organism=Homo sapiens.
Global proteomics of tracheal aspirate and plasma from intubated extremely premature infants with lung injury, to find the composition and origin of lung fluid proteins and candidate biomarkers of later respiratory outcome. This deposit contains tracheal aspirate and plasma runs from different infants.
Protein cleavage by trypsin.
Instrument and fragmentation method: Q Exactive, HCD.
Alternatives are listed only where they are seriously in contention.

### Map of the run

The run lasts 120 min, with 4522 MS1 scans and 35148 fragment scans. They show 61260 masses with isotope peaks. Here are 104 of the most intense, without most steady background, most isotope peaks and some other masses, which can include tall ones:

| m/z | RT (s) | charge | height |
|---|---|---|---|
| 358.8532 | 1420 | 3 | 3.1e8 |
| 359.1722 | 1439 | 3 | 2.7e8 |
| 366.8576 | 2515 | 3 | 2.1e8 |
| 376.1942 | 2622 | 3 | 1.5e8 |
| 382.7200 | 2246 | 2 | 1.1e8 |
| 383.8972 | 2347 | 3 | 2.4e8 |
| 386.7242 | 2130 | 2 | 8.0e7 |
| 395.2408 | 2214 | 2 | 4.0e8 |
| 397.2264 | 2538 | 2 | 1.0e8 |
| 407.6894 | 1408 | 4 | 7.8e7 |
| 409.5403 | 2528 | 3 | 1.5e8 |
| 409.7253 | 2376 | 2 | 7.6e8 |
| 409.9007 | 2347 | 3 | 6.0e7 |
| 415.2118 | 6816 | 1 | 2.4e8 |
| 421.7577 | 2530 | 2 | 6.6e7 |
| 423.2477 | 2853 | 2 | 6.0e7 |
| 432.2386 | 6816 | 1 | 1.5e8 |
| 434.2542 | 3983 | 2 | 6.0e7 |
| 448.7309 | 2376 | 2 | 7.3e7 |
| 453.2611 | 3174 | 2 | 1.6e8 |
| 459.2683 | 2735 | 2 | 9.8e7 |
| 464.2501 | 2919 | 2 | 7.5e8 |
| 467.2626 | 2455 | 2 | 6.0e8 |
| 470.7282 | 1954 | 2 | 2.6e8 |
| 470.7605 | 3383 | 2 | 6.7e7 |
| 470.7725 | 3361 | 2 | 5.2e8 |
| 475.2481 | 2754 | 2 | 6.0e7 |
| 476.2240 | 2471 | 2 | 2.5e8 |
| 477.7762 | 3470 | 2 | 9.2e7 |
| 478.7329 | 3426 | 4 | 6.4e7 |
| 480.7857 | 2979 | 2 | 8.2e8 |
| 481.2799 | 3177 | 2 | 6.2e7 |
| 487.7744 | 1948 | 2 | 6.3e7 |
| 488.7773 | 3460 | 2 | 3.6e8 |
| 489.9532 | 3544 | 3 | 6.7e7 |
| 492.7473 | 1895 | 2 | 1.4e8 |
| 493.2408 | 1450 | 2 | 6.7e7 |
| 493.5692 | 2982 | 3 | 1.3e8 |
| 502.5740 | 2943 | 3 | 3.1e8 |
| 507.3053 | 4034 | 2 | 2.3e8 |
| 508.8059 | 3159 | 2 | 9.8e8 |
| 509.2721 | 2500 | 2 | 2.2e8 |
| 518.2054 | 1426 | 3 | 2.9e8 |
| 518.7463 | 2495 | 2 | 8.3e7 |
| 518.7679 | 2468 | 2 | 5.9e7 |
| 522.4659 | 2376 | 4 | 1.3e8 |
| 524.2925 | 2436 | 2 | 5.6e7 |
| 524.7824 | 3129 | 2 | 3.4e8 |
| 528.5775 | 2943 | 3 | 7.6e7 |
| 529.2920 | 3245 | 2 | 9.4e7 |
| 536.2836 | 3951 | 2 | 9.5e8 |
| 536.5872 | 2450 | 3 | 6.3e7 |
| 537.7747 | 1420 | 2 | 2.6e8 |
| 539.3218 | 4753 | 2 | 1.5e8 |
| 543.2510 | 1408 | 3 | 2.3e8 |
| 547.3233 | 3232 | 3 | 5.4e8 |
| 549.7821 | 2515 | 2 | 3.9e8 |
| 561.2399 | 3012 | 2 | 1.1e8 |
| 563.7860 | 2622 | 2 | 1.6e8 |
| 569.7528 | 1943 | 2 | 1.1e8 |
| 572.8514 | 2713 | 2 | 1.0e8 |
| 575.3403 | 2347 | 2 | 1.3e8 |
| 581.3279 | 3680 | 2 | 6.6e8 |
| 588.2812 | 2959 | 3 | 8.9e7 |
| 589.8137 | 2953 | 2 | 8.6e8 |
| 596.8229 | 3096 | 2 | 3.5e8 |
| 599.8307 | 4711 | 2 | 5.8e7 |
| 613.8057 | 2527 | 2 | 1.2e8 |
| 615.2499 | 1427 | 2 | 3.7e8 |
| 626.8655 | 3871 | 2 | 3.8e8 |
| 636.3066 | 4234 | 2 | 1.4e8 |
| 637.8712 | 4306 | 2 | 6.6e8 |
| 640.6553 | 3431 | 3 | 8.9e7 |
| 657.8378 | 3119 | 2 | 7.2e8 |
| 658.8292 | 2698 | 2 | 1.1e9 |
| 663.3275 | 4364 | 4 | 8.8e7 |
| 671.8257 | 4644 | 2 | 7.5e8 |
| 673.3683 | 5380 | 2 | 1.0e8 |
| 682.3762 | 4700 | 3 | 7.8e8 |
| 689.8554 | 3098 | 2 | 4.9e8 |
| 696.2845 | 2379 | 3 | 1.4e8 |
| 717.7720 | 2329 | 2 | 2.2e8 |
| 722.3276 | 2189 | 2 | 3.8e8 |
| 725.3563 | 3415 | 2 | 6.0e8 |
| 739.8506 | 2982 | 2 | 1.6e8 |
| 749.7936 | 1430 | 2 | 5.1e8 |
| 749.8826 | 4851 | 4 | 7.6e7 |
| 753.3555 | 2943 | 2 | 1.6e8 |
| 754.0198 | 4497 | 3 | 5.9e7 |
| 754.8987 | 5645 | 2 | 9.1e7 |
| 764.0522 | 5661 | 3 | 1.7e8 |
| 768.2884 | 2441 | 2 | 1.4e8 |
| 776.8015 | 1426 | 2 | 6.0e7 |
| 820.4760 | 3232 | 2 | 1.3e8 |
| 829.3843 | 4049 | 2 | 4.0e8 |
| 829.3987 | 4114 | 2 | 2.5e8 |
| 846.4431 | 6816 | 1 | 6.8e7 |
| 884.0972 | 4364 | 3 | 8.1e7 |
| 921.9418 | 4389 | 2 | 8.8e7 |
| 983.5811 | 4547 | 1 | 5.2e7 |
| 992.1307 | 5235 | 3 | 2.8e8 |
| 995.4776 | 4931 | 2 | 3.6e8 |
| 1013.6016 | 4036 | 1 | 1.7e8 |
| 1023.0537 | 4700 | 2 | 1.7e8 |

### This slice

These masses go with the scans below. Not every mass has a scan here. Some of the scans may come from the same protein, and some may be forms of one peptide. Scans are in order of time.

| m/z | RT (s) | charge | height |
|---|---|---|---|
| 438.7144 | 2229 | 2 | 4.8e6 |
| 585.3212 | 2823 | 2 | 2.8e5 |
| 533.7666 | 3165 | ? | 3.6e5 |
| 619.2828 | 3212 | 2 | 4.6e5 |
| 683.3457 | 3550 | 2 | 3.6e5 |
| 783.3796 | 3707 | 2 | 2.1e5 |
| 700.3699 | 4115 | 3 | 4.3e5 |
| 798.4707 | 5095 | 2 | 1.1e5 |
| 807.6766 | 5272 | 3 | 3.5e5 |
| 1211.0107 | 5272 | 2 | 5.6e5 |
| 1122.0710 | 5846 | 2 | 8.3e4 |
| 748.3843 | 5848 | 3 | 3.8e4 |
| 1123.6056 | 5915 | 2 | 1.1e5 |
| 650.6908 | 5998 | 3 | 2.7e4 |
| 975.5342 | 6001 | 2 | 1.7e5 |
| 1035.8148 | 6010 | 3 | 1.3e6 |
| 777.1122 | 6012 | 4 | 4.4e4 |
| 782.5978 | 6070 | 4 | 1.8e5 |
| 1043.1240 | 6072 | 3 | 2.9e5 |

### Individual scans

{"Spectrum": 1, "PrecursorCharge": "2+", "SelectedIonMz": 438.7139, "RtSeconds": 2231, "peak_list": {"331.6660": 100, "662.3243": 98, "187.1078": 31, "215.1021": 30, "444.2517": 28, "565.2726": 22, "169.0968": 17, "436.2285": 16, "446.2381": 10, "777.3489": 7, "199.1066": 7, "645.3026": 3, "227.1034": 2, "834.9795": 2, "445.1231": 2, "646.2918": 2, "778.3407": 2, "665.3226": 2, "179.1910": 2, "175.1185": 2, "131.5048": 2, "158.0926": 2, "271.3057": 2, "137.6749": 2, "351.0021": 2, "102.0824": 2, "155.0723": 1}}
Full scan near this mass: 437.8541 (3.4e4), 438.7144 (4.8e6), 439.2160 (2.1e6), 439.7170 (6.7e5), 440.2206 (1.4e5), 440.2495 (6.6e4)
Peptide call: VDSEDRR (prob. 0.85); other (prob. 0.15)
Ion assignments:
* 158.0926 = y1-17
* 175.1185 = y1
* 187.1078 = a2
* 215.1021 = b2
* 331.6660 = y5^2+
* 446.2381 = y3
* 645.3026 = y5-17
* 662.3243 = y5
* 777.3489 = y6

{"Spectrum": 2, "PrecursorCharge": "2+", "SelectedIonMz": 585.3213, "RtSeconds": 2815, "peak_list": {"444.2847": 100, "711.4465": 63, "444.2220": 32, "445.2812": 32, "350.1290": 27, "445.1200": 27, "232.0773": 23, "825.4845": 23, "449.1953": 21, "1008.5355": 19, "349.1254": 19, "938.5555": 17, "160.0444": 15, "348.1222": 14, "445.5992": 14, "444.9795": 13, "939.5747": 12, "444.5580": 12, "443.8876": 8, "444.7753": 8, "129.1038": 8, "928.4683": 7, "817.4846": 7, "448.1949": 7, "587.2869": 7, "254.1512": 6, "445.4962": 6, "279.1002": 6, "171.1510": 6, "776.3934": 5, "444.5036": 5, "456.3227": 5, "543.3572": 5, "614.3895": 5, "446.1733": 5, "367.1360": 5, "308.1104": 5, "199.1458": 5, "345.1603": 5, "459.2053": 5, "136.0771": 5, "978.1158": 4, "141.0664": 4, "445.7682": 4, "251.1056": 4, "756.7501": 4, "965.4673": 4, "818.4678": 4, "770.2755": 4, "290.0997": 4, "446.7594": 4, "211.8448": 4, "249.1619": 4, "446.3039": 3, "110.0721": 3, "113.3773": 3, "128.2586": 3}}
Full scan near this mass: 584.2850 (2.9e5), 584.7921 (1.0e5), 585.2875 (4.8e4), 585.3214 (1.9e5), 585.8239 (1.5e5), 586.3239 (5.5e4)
Peptide call: AC[Carbamidomethyl]LNPASPIVK (prob. 0.99)
Ion assignments:
* 129.1038 = y1-18
* 232.0773 = b2
* 345.1603 = b3
* 456.3227 = y4
* 459.2053 = b4
* 543.3572 = y5
* 614.3895 = y6
* 711.4465 = y7
* 825.4845 = y8
* 938.5555 = y9

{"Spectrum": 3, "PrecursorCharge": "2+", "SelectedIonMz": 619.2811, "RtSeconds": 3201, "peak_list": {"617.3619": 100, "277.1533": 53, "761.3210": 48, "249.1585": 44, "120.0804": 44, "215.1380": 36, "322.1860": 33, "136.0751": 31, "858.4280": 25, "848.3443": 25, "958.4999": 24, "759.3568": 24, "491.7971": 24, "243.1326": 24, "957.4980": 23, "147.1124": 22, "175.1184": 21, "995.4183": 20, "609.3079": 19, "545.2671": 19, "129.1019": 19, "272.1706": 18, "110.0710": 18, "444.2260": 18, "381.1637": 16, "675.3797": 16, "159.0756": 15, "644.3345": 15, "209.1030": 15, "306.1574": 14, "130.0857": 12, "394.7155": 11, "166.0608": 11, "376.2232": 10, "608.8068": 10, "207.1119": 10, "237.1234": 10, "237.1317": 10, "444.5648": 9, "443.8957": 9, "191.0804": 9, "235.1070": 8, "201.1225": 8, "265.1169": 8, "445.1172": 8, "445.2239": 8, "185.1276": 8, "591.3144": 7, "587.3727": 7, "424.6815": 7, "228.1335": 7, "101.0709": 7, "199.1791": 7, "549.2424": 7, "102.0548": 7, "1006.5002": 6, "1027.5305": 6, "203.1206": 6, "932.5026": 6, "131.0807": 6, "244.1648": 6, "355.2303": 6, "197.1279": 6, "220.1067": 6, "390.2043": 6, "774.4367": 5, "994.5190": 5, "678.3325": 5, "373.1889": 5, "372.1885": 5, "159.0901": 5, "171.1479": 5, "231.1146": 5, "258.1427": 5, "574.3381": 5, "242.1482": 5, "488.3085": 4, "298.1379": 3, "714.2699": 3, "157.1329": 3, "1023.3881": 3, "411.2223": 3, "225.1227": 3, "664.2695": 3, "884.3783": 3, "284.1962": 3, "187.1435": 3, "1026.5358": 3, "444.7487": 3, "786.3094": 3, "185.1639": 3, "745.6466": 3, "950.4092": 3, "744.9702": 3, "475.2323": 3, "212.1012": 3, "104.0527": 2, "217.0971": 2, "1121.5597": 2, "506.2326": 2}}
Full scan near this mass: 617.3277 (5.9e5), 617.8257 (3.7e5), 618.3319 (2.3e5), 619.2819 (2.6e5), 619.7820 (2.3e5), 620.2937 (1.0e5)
Peptide call: ELFSPDQDMR (prob. 0.99)
Ion assignments:
* 101.0709 = imm(Q)
* 102.0548 = a1
* 104.0527 = imm(M)
* 120.0804 = imm(F)
* 175.1184 = y1
* 215.1380 = a2
* 225.1227 = b2-18
* 243.1326 = b2
* 306.1574 = y2
* 372.1885 = b3-18
* 381.1637 = y6^2+
* 390.2043 = b3
* 424.6815 = y7^2+
* 549.2424 = y4
* 664.2695 = y5
* 761.3210 = y6
* 848.3443 = y7
* 995.4183 = y8

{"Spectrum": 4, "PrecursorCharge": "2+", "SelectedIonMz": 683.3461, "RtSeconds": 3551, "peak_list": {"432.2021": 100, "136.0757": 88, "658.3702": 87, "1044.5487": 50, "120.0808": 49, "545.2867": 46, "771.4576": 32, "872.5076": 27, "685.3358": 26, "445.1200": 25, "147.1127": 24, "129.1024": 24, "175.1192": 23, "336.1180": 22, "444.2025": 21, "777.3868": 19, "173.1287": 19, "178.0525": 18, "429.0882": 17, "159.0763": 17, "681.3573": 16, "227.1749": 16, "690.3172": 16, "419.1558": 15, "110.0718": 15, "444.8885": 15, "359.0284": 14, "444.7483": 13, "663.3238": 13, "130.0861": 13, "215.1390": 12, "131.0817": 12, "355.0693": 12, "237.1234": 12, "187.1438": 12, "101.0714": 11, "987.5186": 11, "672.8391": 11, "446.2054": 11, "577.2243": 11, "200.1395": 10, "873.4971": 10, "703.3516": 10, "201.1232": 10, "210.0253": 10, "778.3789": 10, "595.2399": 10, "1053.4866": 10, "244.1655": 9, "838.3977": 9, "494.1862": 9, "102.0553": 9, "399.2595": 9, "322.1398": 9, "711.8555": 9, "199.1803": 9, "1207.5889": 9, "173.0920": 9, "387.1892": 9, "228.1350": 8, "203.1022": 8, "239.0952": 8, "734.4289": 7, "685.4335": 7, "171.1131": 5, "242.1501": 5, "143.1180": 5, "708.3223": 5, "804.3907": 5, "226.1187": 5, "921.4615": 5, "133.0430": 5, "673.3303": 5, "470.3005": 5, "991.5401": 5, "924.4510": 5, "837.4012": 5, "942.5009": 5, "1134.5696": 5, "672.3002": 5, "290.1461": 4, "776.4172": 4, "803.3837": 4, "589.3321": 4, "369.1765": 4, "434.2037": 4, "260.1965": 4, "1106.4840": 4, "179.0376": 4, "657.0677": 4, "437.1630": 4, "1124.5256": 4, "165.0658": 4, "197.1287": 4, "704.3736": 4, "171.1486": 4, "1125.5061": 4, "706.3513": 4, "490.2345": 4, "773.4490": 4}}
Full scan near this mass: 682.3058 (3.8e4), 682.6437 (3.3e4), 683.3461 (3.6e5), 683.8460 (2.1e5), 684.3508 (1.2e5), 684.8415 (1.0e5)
Peptide call: SAYGDTIIIPC[Carbamidomethyl]R (prob. 0.99)
Ion assignments:
* 131.0817 = a2
* 133.0430 = imm(C(cam))
* 136.0757 = imm(Y)
* 159.0763 = b2
* 175.1192 = y1
* 187.1438 = int TI-28
* 197.1287 = int TI-18
* 199.1803 = int II-28
* 215.1390 = int TI
* 227.1749 = int II
* 322.1398 = b3
* 336.1180 = int YGD
* 387.1892 = int GDTI
* 432.2021 = y3
* 494.1862 = b5
* 545.2867 = y4
* 577.2243 = b6-18
* 595.2399 = b6
* 658.3702 = y5
* 690.3172 = b7-18
* 708.3223 = b7
* 771.4576 = y6
* 803.3837 = b8-18
* 872.5076 = y7
* 987.5186 = y8
* 1044.5487 = y9

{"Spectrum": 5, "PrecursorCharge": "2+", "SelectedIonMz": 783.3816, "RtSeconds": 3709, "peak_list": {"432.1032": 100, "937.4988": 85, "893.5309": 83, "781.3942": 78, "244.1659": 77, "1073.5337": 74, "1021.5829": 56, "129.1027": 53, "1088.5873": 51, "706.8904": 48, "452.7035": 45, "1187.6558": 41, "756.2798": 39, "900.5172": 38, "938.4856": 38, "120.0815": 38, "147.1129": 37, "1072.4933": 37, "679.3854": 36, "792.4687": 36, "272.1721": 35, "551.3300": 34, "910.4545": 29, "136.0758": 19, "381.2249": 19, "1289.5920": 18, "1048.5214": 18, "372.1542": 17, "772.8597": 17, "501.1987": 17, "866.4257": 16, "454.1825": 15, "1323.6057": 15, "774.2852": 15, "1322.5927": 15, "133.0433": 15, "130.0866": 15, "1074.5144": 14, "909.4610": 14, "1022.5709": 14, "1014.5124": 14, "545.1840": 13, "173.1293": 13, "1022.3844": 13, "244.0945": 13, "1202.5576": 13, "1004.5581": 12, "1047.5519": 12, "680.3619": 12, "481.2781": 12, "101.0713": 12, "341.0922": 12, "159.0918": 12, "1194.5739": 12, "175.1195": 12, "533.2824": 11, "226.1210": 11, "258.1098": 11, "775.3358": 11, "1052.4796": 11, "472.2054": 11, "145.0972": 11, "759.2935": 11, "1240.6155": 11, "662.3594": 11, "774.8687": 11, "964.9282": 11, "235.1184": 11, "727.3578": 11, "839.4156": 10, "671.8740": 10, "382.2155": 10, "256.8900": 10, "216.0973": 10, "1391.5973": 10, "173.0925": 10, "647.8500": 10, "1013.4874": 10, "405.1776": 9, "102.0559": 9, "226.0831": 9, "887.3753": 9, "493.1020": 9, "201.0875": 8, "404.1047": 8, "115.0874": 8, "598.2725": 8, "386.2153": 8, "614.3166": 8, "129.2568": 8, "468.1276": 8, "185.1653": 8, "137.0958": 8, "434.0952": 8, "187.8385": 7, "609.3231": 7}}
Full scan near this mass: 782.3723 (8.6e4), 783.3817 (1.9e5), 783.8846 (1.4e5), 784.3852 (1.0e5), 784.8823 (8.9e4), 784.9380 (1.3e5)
Peptide call: C[Carbamidomethyl]Q[Ammonia-loss]C[Carbamidomethyl]LQTLQGIHPK (prob. 0.90)
Ion assignments:
* 101.0713 = imm(Q)
* 129.1027 = y1-18
* 130.0866 = y1-17
* 133.0433 = a1
* 147.1129 = y1
* 244.1659 = y2
* 381.2249 = y3
* 404.1047 = a3
* 432.1032 = b3
* 545.1840 = b4
* 551.3300 = y5
* 647.8500 = y11^2+
* 662.3594 = y6-17
* 679.3854 = y6
* 756.2798 = b6-18
* 774.2852 = b6
* 774.8687 = parent-17^2+
* 792.4687 = y7
* 887.3753 = b7
* 893.5309 = y8
* 1004.5581 = y9-17
* 1021.5829 = y9
* 1322.5927 = b11
* 1323.6057 = b11 13C

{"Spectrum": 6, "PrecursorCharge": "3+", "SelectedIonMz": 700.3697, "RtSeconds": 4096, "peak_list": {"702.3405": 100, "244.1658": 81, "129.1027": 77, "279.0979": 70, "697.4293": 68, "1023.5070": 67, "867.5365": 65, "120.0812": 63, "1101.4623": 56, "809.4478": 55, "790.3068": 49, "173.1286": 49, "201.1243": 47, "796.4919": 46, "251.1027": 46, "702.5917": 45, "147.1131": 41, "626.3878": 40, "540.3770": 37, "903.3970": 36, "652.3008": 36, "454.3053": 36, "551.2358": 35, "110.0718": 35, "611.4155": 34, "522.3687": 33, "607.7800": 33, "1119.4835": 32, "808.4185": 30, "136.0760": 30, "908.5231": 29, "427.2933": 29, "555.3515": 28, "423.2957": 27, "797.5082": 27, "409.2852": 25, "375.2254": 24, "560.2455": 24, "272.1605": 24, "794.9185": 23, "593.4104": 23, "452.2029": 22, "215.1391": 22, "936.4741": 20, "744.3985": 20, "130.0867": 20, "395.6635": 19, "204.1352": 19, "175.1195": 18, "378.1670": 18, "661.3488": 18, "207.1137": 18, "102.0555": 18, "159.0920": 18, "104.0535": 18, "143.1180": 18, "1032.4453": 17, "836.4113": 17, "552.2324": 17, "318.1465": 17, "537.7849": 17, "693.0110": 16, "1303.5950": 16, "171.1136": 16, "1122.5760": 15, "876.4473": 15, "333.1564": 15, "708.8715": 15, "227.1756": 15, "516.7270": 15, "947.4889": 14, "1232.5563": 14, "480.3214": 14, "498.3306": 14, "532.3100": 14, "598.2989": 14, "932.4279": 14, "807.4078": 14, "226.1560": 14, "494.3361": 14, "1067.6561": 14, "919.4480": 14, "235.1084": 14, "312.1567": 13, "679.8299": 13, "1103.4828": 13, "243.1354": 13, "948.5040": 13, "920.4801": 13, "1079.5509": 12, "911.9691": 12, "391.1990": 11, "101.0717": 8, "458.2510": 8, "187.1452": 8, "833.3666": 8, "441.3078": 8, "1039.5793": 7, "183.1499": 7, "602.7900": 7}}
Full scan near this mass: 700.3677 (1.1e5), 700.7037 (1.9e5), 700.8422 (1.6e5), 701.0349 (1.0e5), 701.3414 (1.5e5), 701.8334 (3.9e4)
Peptide call: RGTDEC[Carbamidomethyl]AIESIAVAATPIPK (prob. 0.99)
Ion assignments:
* 102.0555 = imm(E)
* 129.1027 = y1-18
* 130.0867 = y1-17
* 147.1131 = y1
* 226.1560 = y2-18
* 244.1658 = y2
* 272.1605 = int SIA
* 395.6635 = b7^2+
* 452.2029 = b8^2+
* 454.3053 = y4
* 516.7270 = b9^2+
* 551.2358 = b10-18^2+
* 555.3515 = y5
* 560.2455 = b10^2+
* 607.7800 = b11-18^2+
* 626.3878 = y6
* 652.3008 = b12^2+
* 697.4293 = y7
* 790.3068 = b7
* 796.4919 = y8
* 867.5365 = y9
* 903.3970 = b8
* 919.4480 = b18-18^2+
* 1032.4453 = b9
* 1067.6561 = y11
* 1101.4623 = b10-18
* 1119.4835 = b10
* 1232.5563 = b11
* 1303.5950 = b12
Looks chimeric with: DYVSQFEGSALGK (2+, m/z 700.84): y2 204.1352, b2 279.0979, b3 378.1670, y6 532.3100, y7 661.3488, y8 808.4185, y9 936.4741, y10 1023.5070, y11 1122.5760

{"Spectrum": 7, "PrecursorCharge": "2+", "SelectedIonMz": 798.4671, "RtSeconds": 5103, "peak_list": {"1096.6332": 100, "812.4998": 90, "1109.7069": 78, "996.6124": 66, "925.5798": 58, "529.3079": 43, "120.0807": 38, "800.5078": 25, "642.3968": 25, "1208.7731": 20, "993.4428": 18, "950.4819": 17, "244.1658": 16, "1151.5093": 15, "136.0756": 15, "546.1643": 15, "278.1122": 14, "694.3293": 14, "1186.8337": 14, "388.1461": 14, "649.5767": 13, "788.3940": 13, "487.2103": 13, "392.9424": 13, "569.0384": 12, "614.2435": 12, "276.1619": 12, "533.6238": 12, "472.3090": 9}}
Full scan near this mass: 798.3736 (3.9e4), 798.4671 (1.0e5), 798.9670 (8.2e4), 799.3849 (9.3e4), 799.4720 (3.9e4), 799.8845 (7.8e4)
Peptide call: SDGGAVLALGLLGPVTR (prob. 0.99)
Ion assignments:
* 276.1619 = y2
* 388.1461 = b5
* 487.2103 = b6
* 529.3079 = y5
* 642.3968 = y6
* 812.4998 = y8
* 925.5798 = y9
* 996.6124 = y10
* 1109.7069 = y11
* 1208.7731 = y12

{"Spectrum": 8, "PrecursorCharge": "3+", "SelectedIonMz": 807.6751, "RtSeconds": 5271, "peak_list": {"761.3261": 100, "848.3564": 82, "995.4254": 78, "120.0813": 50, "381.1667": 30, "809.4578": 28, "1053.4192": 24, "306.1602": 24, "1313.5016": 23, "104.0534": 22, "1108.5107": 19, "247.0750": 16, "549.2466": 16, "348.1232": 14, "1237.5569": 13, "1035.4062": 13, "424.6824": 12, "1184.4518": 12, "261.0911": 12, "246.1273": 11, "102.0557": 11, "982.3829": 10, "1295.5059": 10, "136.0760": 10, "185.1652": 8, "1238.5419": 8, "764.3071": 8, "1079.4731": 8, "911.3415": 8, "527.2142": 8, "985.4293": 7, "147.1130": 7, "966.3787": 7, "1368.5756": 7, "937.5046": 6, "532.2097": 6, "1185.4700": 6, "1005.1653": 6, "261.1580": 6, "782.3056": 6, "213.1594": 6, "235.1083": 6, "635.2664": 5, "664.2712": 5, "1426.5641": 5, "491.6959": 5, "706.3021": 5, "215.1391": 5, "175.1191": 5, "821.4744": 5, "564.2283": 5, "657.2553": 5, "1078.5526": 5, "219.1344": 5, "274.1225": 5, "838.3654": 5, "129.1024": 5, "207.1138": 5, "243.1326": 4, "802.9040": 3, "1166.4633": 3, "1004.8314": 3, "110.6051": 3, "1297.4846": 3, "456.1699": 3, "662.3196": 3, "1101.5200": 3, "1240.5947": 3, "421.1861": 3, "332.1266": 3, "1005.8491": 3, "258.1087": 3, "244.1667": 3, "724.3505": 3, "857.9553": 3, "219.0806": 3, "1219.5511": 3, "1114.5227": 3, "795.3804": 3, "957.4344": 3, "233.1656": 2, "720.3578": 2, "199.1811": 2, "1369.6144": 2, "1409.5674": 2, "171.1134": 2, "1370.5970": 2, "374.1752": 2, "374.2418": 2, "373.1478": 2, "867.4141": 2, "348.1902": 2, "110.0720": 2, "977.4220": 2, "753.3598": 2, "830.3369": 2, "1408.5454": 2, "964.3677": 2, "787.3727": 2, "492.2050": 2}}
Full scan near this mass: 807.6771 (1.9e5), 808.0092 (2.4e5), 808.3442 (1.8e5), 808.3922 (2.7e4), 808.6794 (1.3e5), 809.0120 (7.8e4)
Relative to scan 3, this peptide measures about 1183.46 Da heavier. Recurring here: scan 3's y2, y4, y5, y6, y6^2+, y7, y7^2+ and y8.
Peptide call: MDTPSSYEAAMELFSPDQDMR (prob. 0.99)
Ion assignments:
* 102.0557 = imm(E)
* 104.0534 = imm(M)
* 120.0813 = imm(F)
* 136.0760 = imm(Y)
* 175.1191 = y1
* 207.1138 = int FS-28
* 215.1391 = int EL-28
* 219.0806 = a2
* 233.1656 = int LF-28
* 235.1083 = int FS
* 243.1326 = int EL
* 247.0750 = b2
* 261.0911 = int ME
* 261.1580 = int LF
* 274.1225 = int AAM
* 306.1602 = y2
* 332.1266 = int AME
* 348.1232 = b3
* 348.1902 = int LFS
* 374.1752 = int MEL
* 381.1667 = y6^2+
* 421.1861 = y3
* 424.6824 = y7^2+
* 456.1699 = int PDQD
* 532.2097 = b5
* 549.2466 = y4
* 564.2283 = int PSSYE
* 635.2664 = int PSSYEA
* 664.2712 = y5
* 761.3261 = y6
* 782.3056 = b7
* 848.3564 = y7
* 911.3415 = b8
* 964.3677 = b9-18
* 977.4220 = y8-18
* 982.3829 = b9
* 995.4254 = y8
* 1035.4062 = b10-18
* 1053.4192 = b10
* 1108.5107 = y9
* 1184.4518 = b11
* 1219.5511 = y10-18
* 1237.5569 = y10
* 1295.5059 = b12-18
* 1313.5016 = b12

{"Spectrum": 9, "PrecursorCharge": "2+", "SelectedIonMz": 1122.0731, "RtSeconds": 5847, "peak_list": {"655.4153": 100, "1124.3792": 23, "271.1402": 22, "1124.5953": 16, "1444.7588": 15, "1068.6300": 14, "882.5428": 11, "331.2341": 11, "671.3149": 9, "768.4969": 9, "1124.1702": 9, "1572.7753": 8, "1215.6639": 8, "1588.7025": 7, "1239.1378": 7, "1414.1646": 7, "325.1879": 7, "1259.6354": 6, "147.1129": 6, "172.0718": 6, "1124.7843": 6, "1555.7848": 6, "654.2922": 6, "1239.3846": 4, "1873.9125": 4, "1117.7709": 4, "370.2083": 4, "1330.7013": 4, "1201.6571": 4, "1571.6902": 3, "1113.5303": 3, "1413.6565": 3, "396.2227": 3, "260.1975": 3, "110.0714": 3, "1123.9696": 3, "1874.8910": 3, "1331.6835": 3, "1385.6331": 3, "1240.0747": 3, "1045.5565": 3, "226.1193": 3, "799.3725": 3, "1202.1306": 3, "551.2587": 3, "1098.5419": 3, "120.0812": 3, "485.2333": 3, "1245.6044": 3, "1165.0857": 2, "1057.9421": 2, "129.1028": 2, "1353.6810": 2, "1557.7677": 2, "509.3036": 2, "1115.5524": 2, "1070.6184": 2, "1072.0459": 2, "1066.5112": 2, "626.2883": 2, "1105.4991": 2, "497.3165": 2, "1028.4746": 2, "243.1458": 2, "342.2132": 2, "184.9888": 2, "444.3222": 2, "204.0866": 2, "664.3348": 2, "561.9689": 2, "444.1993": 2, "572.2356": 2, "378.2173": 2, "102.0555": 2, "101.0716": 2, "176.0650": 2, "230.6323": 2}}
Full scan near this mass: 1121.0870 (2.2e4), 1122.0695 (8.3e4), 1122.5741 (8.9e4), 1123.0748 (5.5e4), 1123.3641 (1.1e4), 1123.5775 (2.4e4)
Peptide call: GNVVDWQNDFWNIPNLALK (prob. 0.99)
Ion assignments:
* 101.0716 = imm(Q)
* 120.0812 = imm(F)
* 129.1028 = y1-18
* 147.1129 = y1
* 172.0718 = b2
* 243.1458 = a3
* 260.1975 = y2
* 271.1402 = b3
* 325.1879 = int NIP
* 331.2341 = y3
* 342.2132 = a4
* 370.2083 = b4
* 396.2227 = int PNLA
* 444.3222 = y4
* 485.2333 = b5
* 654.2922 = b6-17
* 655.4153 = y6
* 671.3149 = b6
* 768.4969 = y7
* 799.3725 = b7
* 882.5428 = y8
* 1068.6300 = y9
* 1330.7013 = y11
* 1444.7588 = y12
* 1555.7848 = y13-17
* 1571.6902 = b13-17
* 1588.7025 = b13
* 1873.9125 = y15

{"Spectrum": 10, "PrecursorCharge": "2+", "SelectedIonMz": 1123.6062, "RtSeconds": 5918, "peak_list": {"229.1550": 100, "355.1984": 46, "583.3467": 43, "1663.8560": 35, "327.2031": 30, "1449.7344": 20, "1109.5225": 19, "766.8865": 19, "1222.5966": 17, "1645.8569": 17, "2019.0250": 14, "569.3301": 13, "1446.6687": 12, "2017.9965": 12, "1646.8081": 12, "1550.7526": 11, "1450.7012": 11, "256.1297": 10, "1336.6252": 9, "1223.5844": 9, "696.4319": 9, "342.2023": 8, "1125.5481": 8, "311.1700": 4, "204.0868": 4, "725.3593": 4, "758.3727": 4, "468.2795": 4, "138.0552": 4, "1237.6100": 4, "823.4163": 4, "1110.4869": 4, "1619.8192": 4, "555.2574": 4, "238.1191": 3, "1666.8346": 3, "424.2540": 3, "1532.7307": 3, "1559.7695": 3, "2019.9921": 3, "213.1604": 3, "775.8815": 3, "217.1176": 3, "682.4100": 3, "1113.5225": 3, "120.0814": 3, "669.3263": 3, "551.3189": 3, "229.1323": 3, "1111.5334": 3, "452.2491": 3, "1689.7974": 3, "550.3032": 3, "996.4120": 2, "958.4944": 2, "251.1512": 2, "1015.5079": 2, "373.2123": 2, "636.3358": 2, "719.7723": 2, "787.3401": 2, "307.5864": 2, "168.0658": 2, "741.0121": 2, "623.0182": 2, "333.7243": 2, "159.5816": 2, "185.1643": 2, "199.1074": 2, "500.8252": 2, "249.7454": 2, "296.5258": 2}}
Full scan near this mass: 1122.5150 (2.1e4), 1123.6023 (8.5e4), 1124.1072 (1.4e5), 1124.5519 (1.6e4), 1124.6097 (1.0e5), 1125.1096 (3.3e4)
Peptide call: HLEGISDEDIINITLPTGVPI (prob. 0.99)
Ion assignments:
* 199.1074 = int PT
* 229.1550 = y2
* 238.1191 = int PTG-18
* 251.1512 = b2
* 256.1297 = int PTG
* 342.2023 = int DII
* 355.1984 = int PTGV
* 452.2491 = int PTGVP
* 468.2795 = y5-18
* 550.3032 = b5
* 555.2574 = b10^2+
* 583.3467 = y6
* 696.4319 = y7
* 725.3593 = b13^2+
* 766.8865 = b14-18^2+
* 775.8815 = b14^2+
* 823.4163 = b15-18^2+
* 996.4120 = b9
* 1109.5225 = b10
* 1222.5966 = b11
* 1336.6252 = b12
* 1449.7344 = b13
* 1532.7307 = b14-18
* 1550.7526 = b14
* 1645.8569 = b15-18
* 1646.8081 = b15-17
* 1663.8560 = b15

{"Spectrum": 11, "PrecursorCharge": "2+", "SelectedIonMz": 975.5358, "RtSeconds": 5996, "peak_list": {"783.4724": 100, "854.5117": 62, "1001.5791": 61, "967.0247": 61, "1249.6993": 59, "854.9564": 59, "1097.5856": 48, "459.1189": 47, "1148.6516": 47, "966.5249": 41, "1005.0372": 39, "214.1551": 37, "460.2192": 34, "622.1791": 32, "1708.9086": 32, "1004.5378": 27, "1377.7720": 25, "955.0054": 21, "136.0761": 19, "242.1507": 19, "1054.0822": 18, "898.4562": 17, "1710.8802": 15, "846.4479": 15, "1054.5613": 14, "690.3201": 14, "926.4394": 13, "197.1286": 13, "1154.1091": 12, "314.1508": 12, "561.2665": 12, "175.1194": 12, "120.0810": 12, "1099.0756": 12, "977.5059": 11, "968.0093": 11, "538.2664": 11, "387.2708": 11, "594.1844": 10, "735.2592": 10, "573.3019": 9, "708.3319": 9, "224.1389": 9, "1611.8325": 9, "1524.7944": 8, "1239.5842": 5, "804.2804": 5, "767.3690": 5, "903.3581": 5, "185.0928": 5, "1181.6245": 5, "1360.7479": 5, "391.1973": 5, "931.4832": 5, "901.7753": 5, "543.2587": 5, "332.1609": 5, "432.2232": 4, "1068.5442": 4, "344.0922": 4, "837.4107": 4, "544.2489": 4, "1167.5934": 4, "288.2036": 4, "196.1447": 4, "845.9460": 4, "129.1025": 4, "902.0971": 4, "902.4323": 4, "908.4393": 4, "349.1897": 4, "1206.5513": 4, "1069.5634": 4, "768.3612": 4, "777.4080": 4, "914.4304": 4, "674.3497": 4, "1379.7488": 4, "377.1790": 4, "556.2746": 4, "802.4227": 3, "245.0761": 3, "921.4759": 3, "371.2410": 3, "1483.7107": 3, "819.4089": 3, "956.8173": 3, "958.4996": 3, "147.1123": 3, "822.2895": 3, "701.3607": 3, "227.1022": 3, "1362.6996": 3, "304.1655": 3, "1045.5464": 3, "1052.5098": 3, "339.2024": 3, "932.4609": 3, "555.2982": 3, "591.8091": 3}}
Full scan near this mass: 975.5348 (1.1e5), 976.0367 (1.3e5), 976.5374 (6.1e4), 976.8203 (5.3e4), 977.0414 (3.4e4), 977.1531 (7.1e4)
Peptide call: QLPSFQTFFAPALDVIR (prob. 0.99)
Ion assignments:
* 120.0810 = imm(F)
* 175.1194 = y1
* 185.0928 = int PS
* 214.1551 = a2
* 224.1389 = b2-18
* 242.1507 = b2
* 288.2036 = y2
* 314.1508 = int PSF-18
* 332.1609 = int PSF
* 339.2024 = b3
* 387.2708 = y3
* 460.2192 = int PSFQ
* 555.2982 = b5-18
* 556.2746 = b5-17
* 561.2665 = int PSFQT
* 573.3019 = b5
* 701.3607 = b6
* 708.3319 = int PSFQTF
* 783.4724 = y7
* 802.4227 = b7
* 845.9460 = y15-18^2+
* 846.4479 = y15-17^2+
* 854.5117 = y8
* 854.9564 = y15^2+
* 931.4832 = b8-18
* 932.4609 = b8-17
* 966.5249 = parent-18^2+
* 967.0247 = parent-17^2+
* 1001.5791 = y9
* 1148.6516 = y10
* 1167.5934 = b10
* 1249.6993 = y11
* 1360.7479 = y12-17
* 1377.7720 = y12
* 1611.8325 = y14
* 1708.9086 = y15

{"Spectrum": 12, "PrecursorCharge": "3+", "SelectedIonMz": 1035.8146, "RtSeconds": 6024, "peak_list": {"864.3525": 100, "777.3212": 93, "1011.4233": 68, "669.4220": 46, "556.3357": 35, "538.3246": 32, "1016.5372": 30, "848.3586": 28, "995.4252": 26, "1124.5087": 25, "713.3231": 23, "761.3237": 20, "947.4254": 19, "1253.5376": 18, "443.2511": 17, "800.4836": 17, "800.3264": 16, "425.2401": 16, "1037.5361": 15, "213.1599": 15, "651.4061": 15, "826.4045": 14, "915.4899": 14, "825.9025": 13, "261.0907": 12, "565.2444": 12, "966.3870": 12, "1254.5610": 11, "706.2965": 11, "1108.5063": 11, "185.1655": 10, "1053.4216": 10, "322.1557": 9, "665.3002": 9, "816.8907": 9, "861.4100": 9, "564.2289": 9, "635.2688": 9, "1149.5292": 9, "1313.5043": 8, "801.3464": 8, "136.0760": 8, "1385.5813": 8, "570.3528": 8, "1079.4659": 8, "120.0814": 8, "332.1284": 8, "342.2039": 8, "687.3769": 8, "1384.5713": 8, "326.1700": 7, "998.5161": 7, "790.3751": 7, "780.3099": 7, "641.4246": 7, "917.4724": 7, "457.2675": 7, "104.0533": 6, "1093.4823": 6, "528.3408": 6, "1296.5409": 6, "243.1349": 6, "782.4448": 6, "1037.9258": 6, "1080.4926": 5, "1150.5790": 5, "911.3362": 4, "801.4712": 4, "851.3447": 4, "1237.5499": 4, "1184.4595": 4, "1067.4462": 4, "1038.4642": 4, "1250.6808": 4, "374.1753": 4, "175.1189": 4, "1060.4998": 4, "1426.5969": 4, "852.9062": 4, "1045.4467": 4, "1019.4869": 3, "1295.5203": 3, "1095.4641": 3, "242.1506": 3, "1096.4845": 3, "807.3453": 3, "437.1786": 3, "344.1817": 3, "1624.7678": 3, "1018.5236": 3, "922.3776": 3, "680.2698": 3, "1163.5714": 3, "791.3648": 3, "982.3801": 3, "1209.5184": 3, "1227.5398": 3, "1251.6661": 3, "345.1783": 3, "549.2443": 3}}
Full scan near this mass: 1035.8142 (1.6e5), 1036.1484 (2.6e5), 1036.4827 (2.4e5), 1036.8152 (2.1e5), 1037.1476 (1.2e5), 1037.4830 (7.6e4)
Peptide call: VIETLLMDTPSSYEAAMELFSPDQDM[Oxidation]R (prob. 0.99)
Ion assignments:
* 104.0533 = imm(M)
* 120.0814 = imm(F)
* 136.0760 = imm(Y)
* 175.1189 = y1
* 185.1655 = a2
* 213.1599 = b2
* 243.1349 = int IE
* 261.0907 = int ME
* 322.1557 = y2
* 326.1700 = int IET-18
* 332.1284 = y5-17^2+
* 342.2039 = b3
* 344.1817 = int IET
* 374.1753 = int MEL
* 425.2401 = b4-18
* 437.1786 = y3
* 443.2511 = b4
* 457.2675 = int IETL
* 528.3408 = a5
* 538.3246 = b5-18
* 556.3357 = b5
* 564.2289 = int PSSYE
* 565.2444 = y4
* 635.2688 = int PSSYEA
* 641.4246 = a6
* 651.4061 = b6-18
* 669.4220 = b6
* 680.2698 = y5
* 713.3231 = y6-64
* 777.3212 = y6
* 782.4448 = b7-18
* 864.3525 = y7
* 915.4899 = b8
* 947.4254 = y8-64
* 998.5161 = b9-18
* 1011.4233 = y8
* 1016.5372 = b9
* 1045.4467 = y18^2+
* 1124.5087 = y9
* 1253.5376 = y10

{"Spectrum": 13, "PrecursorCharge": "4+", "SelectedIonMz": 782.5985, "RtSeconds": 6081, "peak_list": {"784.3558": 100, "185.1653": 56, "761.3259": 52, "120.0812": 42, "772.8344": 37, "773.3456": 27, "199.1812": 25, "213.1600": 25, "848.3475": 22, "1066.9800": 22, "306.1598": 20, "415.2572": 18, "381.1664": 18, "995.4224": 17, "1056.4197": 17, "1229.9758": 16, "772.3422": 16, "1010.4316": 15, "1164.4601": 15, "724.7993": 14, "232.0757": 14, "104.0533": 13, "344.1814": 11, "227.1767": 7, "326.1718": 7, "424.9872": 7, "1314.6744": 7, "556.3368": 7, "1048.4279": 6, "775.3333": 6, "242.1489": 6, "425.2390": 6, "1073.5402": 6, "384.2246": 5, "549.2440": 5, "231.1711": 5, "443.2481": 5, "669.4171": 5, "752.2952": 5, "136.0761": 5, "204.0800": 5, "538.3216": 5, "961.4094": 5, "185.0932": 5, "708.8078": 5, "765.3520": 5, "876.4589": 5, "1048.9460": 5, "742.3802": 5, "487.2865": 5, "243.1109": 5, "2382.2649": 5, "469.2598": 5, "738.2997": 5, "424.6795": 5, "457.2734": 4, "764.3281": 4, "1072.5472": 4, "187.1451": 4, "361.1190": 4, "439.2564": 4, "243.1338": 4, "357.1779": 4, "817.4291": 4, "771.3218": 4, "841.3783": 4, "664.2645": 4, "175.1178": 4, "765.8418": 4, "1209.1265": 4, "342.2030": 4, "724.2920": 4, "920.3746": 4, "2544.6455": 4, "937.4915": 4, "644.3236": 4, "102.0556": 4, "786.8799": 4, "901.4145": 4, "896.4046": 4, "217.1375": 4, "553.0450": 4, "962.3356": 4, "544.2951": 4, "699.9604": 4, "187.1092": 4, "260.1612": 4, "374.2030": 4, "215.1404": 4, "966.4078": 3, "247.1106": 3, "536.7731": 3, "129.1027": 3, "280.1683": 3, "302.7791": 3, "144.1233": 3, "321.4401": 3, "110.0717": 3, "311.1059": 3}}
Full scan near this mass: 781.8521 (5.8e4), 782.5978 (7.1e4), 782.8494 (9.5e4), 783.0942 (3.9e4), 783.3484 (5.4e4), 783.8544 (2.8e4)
Compared with scan 12, the neutral mass is about 21.94 Da heavier. Shared peaks include that scan's b2, b3, b4, b5, b6 and y1. Shifted by that mass, divided by the ion's charge: that scan's y18^2+ to 1056.4197.
Peptide call: VIETLLMDTPSSYEAAMELFSPDQDMR with a calcium ion in place of two protons (+37.947 Da); the site is not settled (prob. 0.90)
Ion assignments:
* 102.0556 = imm(E)
* 104.0533 = imm(M)
* 120.0812 = imm(F)
* 136.0761 = imm(Y)
* 175.1178 = y1
* 185.1653 = a2
* 213.1600 = b2
* 306.1598 = y2
* 326.1718 = int IET-18
* 342.2030 = b3
* 344.1814 = int IET
* 381.1664 = y6^2+
* 415.2572 = a4
* 424.6795 = y7^2+
* 425.2390 = b4-18
* 443.2481 = b4
* 538.3216 = b5-18
* 549.2440 = y4
* 556.3368 = b5
* 664.2645 = y5
* 669.4171 = b6
* 761.3259 = y6
* 848.3475 = y7
* 995.4224 = y8
* 1056.4197 = y18^2+
* 1164.4601 = y20^2+
* 1229.9758 = y21^2+

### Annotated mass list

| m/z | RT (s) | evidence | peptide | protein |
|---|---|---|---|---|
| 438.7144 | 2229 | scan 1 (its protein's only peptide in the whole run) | VDSEDRR | USP39 (rests on one peptide) |
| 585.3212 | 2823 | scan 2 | AC[Carbamidomethyl]LNPASPIVK | CXCL1 |
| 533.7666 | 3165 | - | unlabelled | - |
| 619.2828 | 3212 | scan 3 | ELFSPDQDMR | SCGB1A1 |
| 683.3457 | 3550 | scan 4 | SAYGDTIIIPC[Carbamidomethyl]R | ALCAM |
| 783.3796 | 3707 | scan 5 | C[Carbamidomethyl]Q[Ammonia-loss]C[Carbamidomethyl]LQTLQGIHPK | CXCL1 |
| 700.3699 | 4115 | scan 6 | RGTDEC[Carbamidomethyl]AIESIAVAATPIPK | CTSC |
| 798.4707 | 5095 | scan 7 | SDGGAVLALGLLGPVTR | ICAM5 |
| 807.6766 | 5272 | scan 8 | MDTPSSYEAAMELFSPDQDMR | SCGB1A1 |
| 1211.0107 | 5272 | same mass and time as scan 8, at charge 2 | MDTPSSYEAAMELFSPDQDMR | SCGB1A1 |
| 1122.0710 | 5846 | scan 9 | GNVVDWQNDFWNIPNLALK | ADGRG6 |
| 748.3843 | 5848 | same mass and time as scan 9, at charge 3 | GNVVDWQNDFWNIPNLALK | ADGRG6 |
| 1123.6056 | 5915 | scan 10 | HLEGISDEDIINITLPTGVPI | BPGM |
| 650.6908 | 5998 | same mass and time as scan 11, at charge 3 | QLPSFQTFFAPALDVIR | ESAM |
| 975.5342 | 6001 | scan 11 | QLPSFQTFFAPALDVIR | ESAM |
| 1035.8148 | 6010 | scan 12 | VIETLLMDTPSSYEAAMELFSPDQDM[Oxidation]R | SCGB1A1 |
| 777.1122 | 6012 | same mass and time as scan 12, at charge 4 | VIETLLMDTPSSYEAAMELFSPDQDM[Oxidation]R | SCGB1A1 |
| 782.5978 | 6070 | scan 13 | VIETLLMDTPSSYEAAMELFSPDQDMR and a calcium ion in place of two protons (+37.947 Da), position not fixed by the fragments | SCGB1A1 |
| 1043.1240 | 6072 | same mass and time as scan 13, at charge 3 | VIETLLMDTPSSYEAAMELFSPDQDMR, carrying a calcium ion in place of two protons (+37.947 Da) at an undetermined site | SCGB1A1 |

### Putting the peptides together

- Scans 2 and 5: 2 peptides of Growth-regulated alpha protein (CXCL1, P09341). These scans cover residues 43-55 and 84-94 of its 107 residues.
- Scans 3, 8, 12 and 13: 3 peptides of Uteroglobin (SCGB1A1, P11684). These scans cover residues 30-56 of its 91 residues.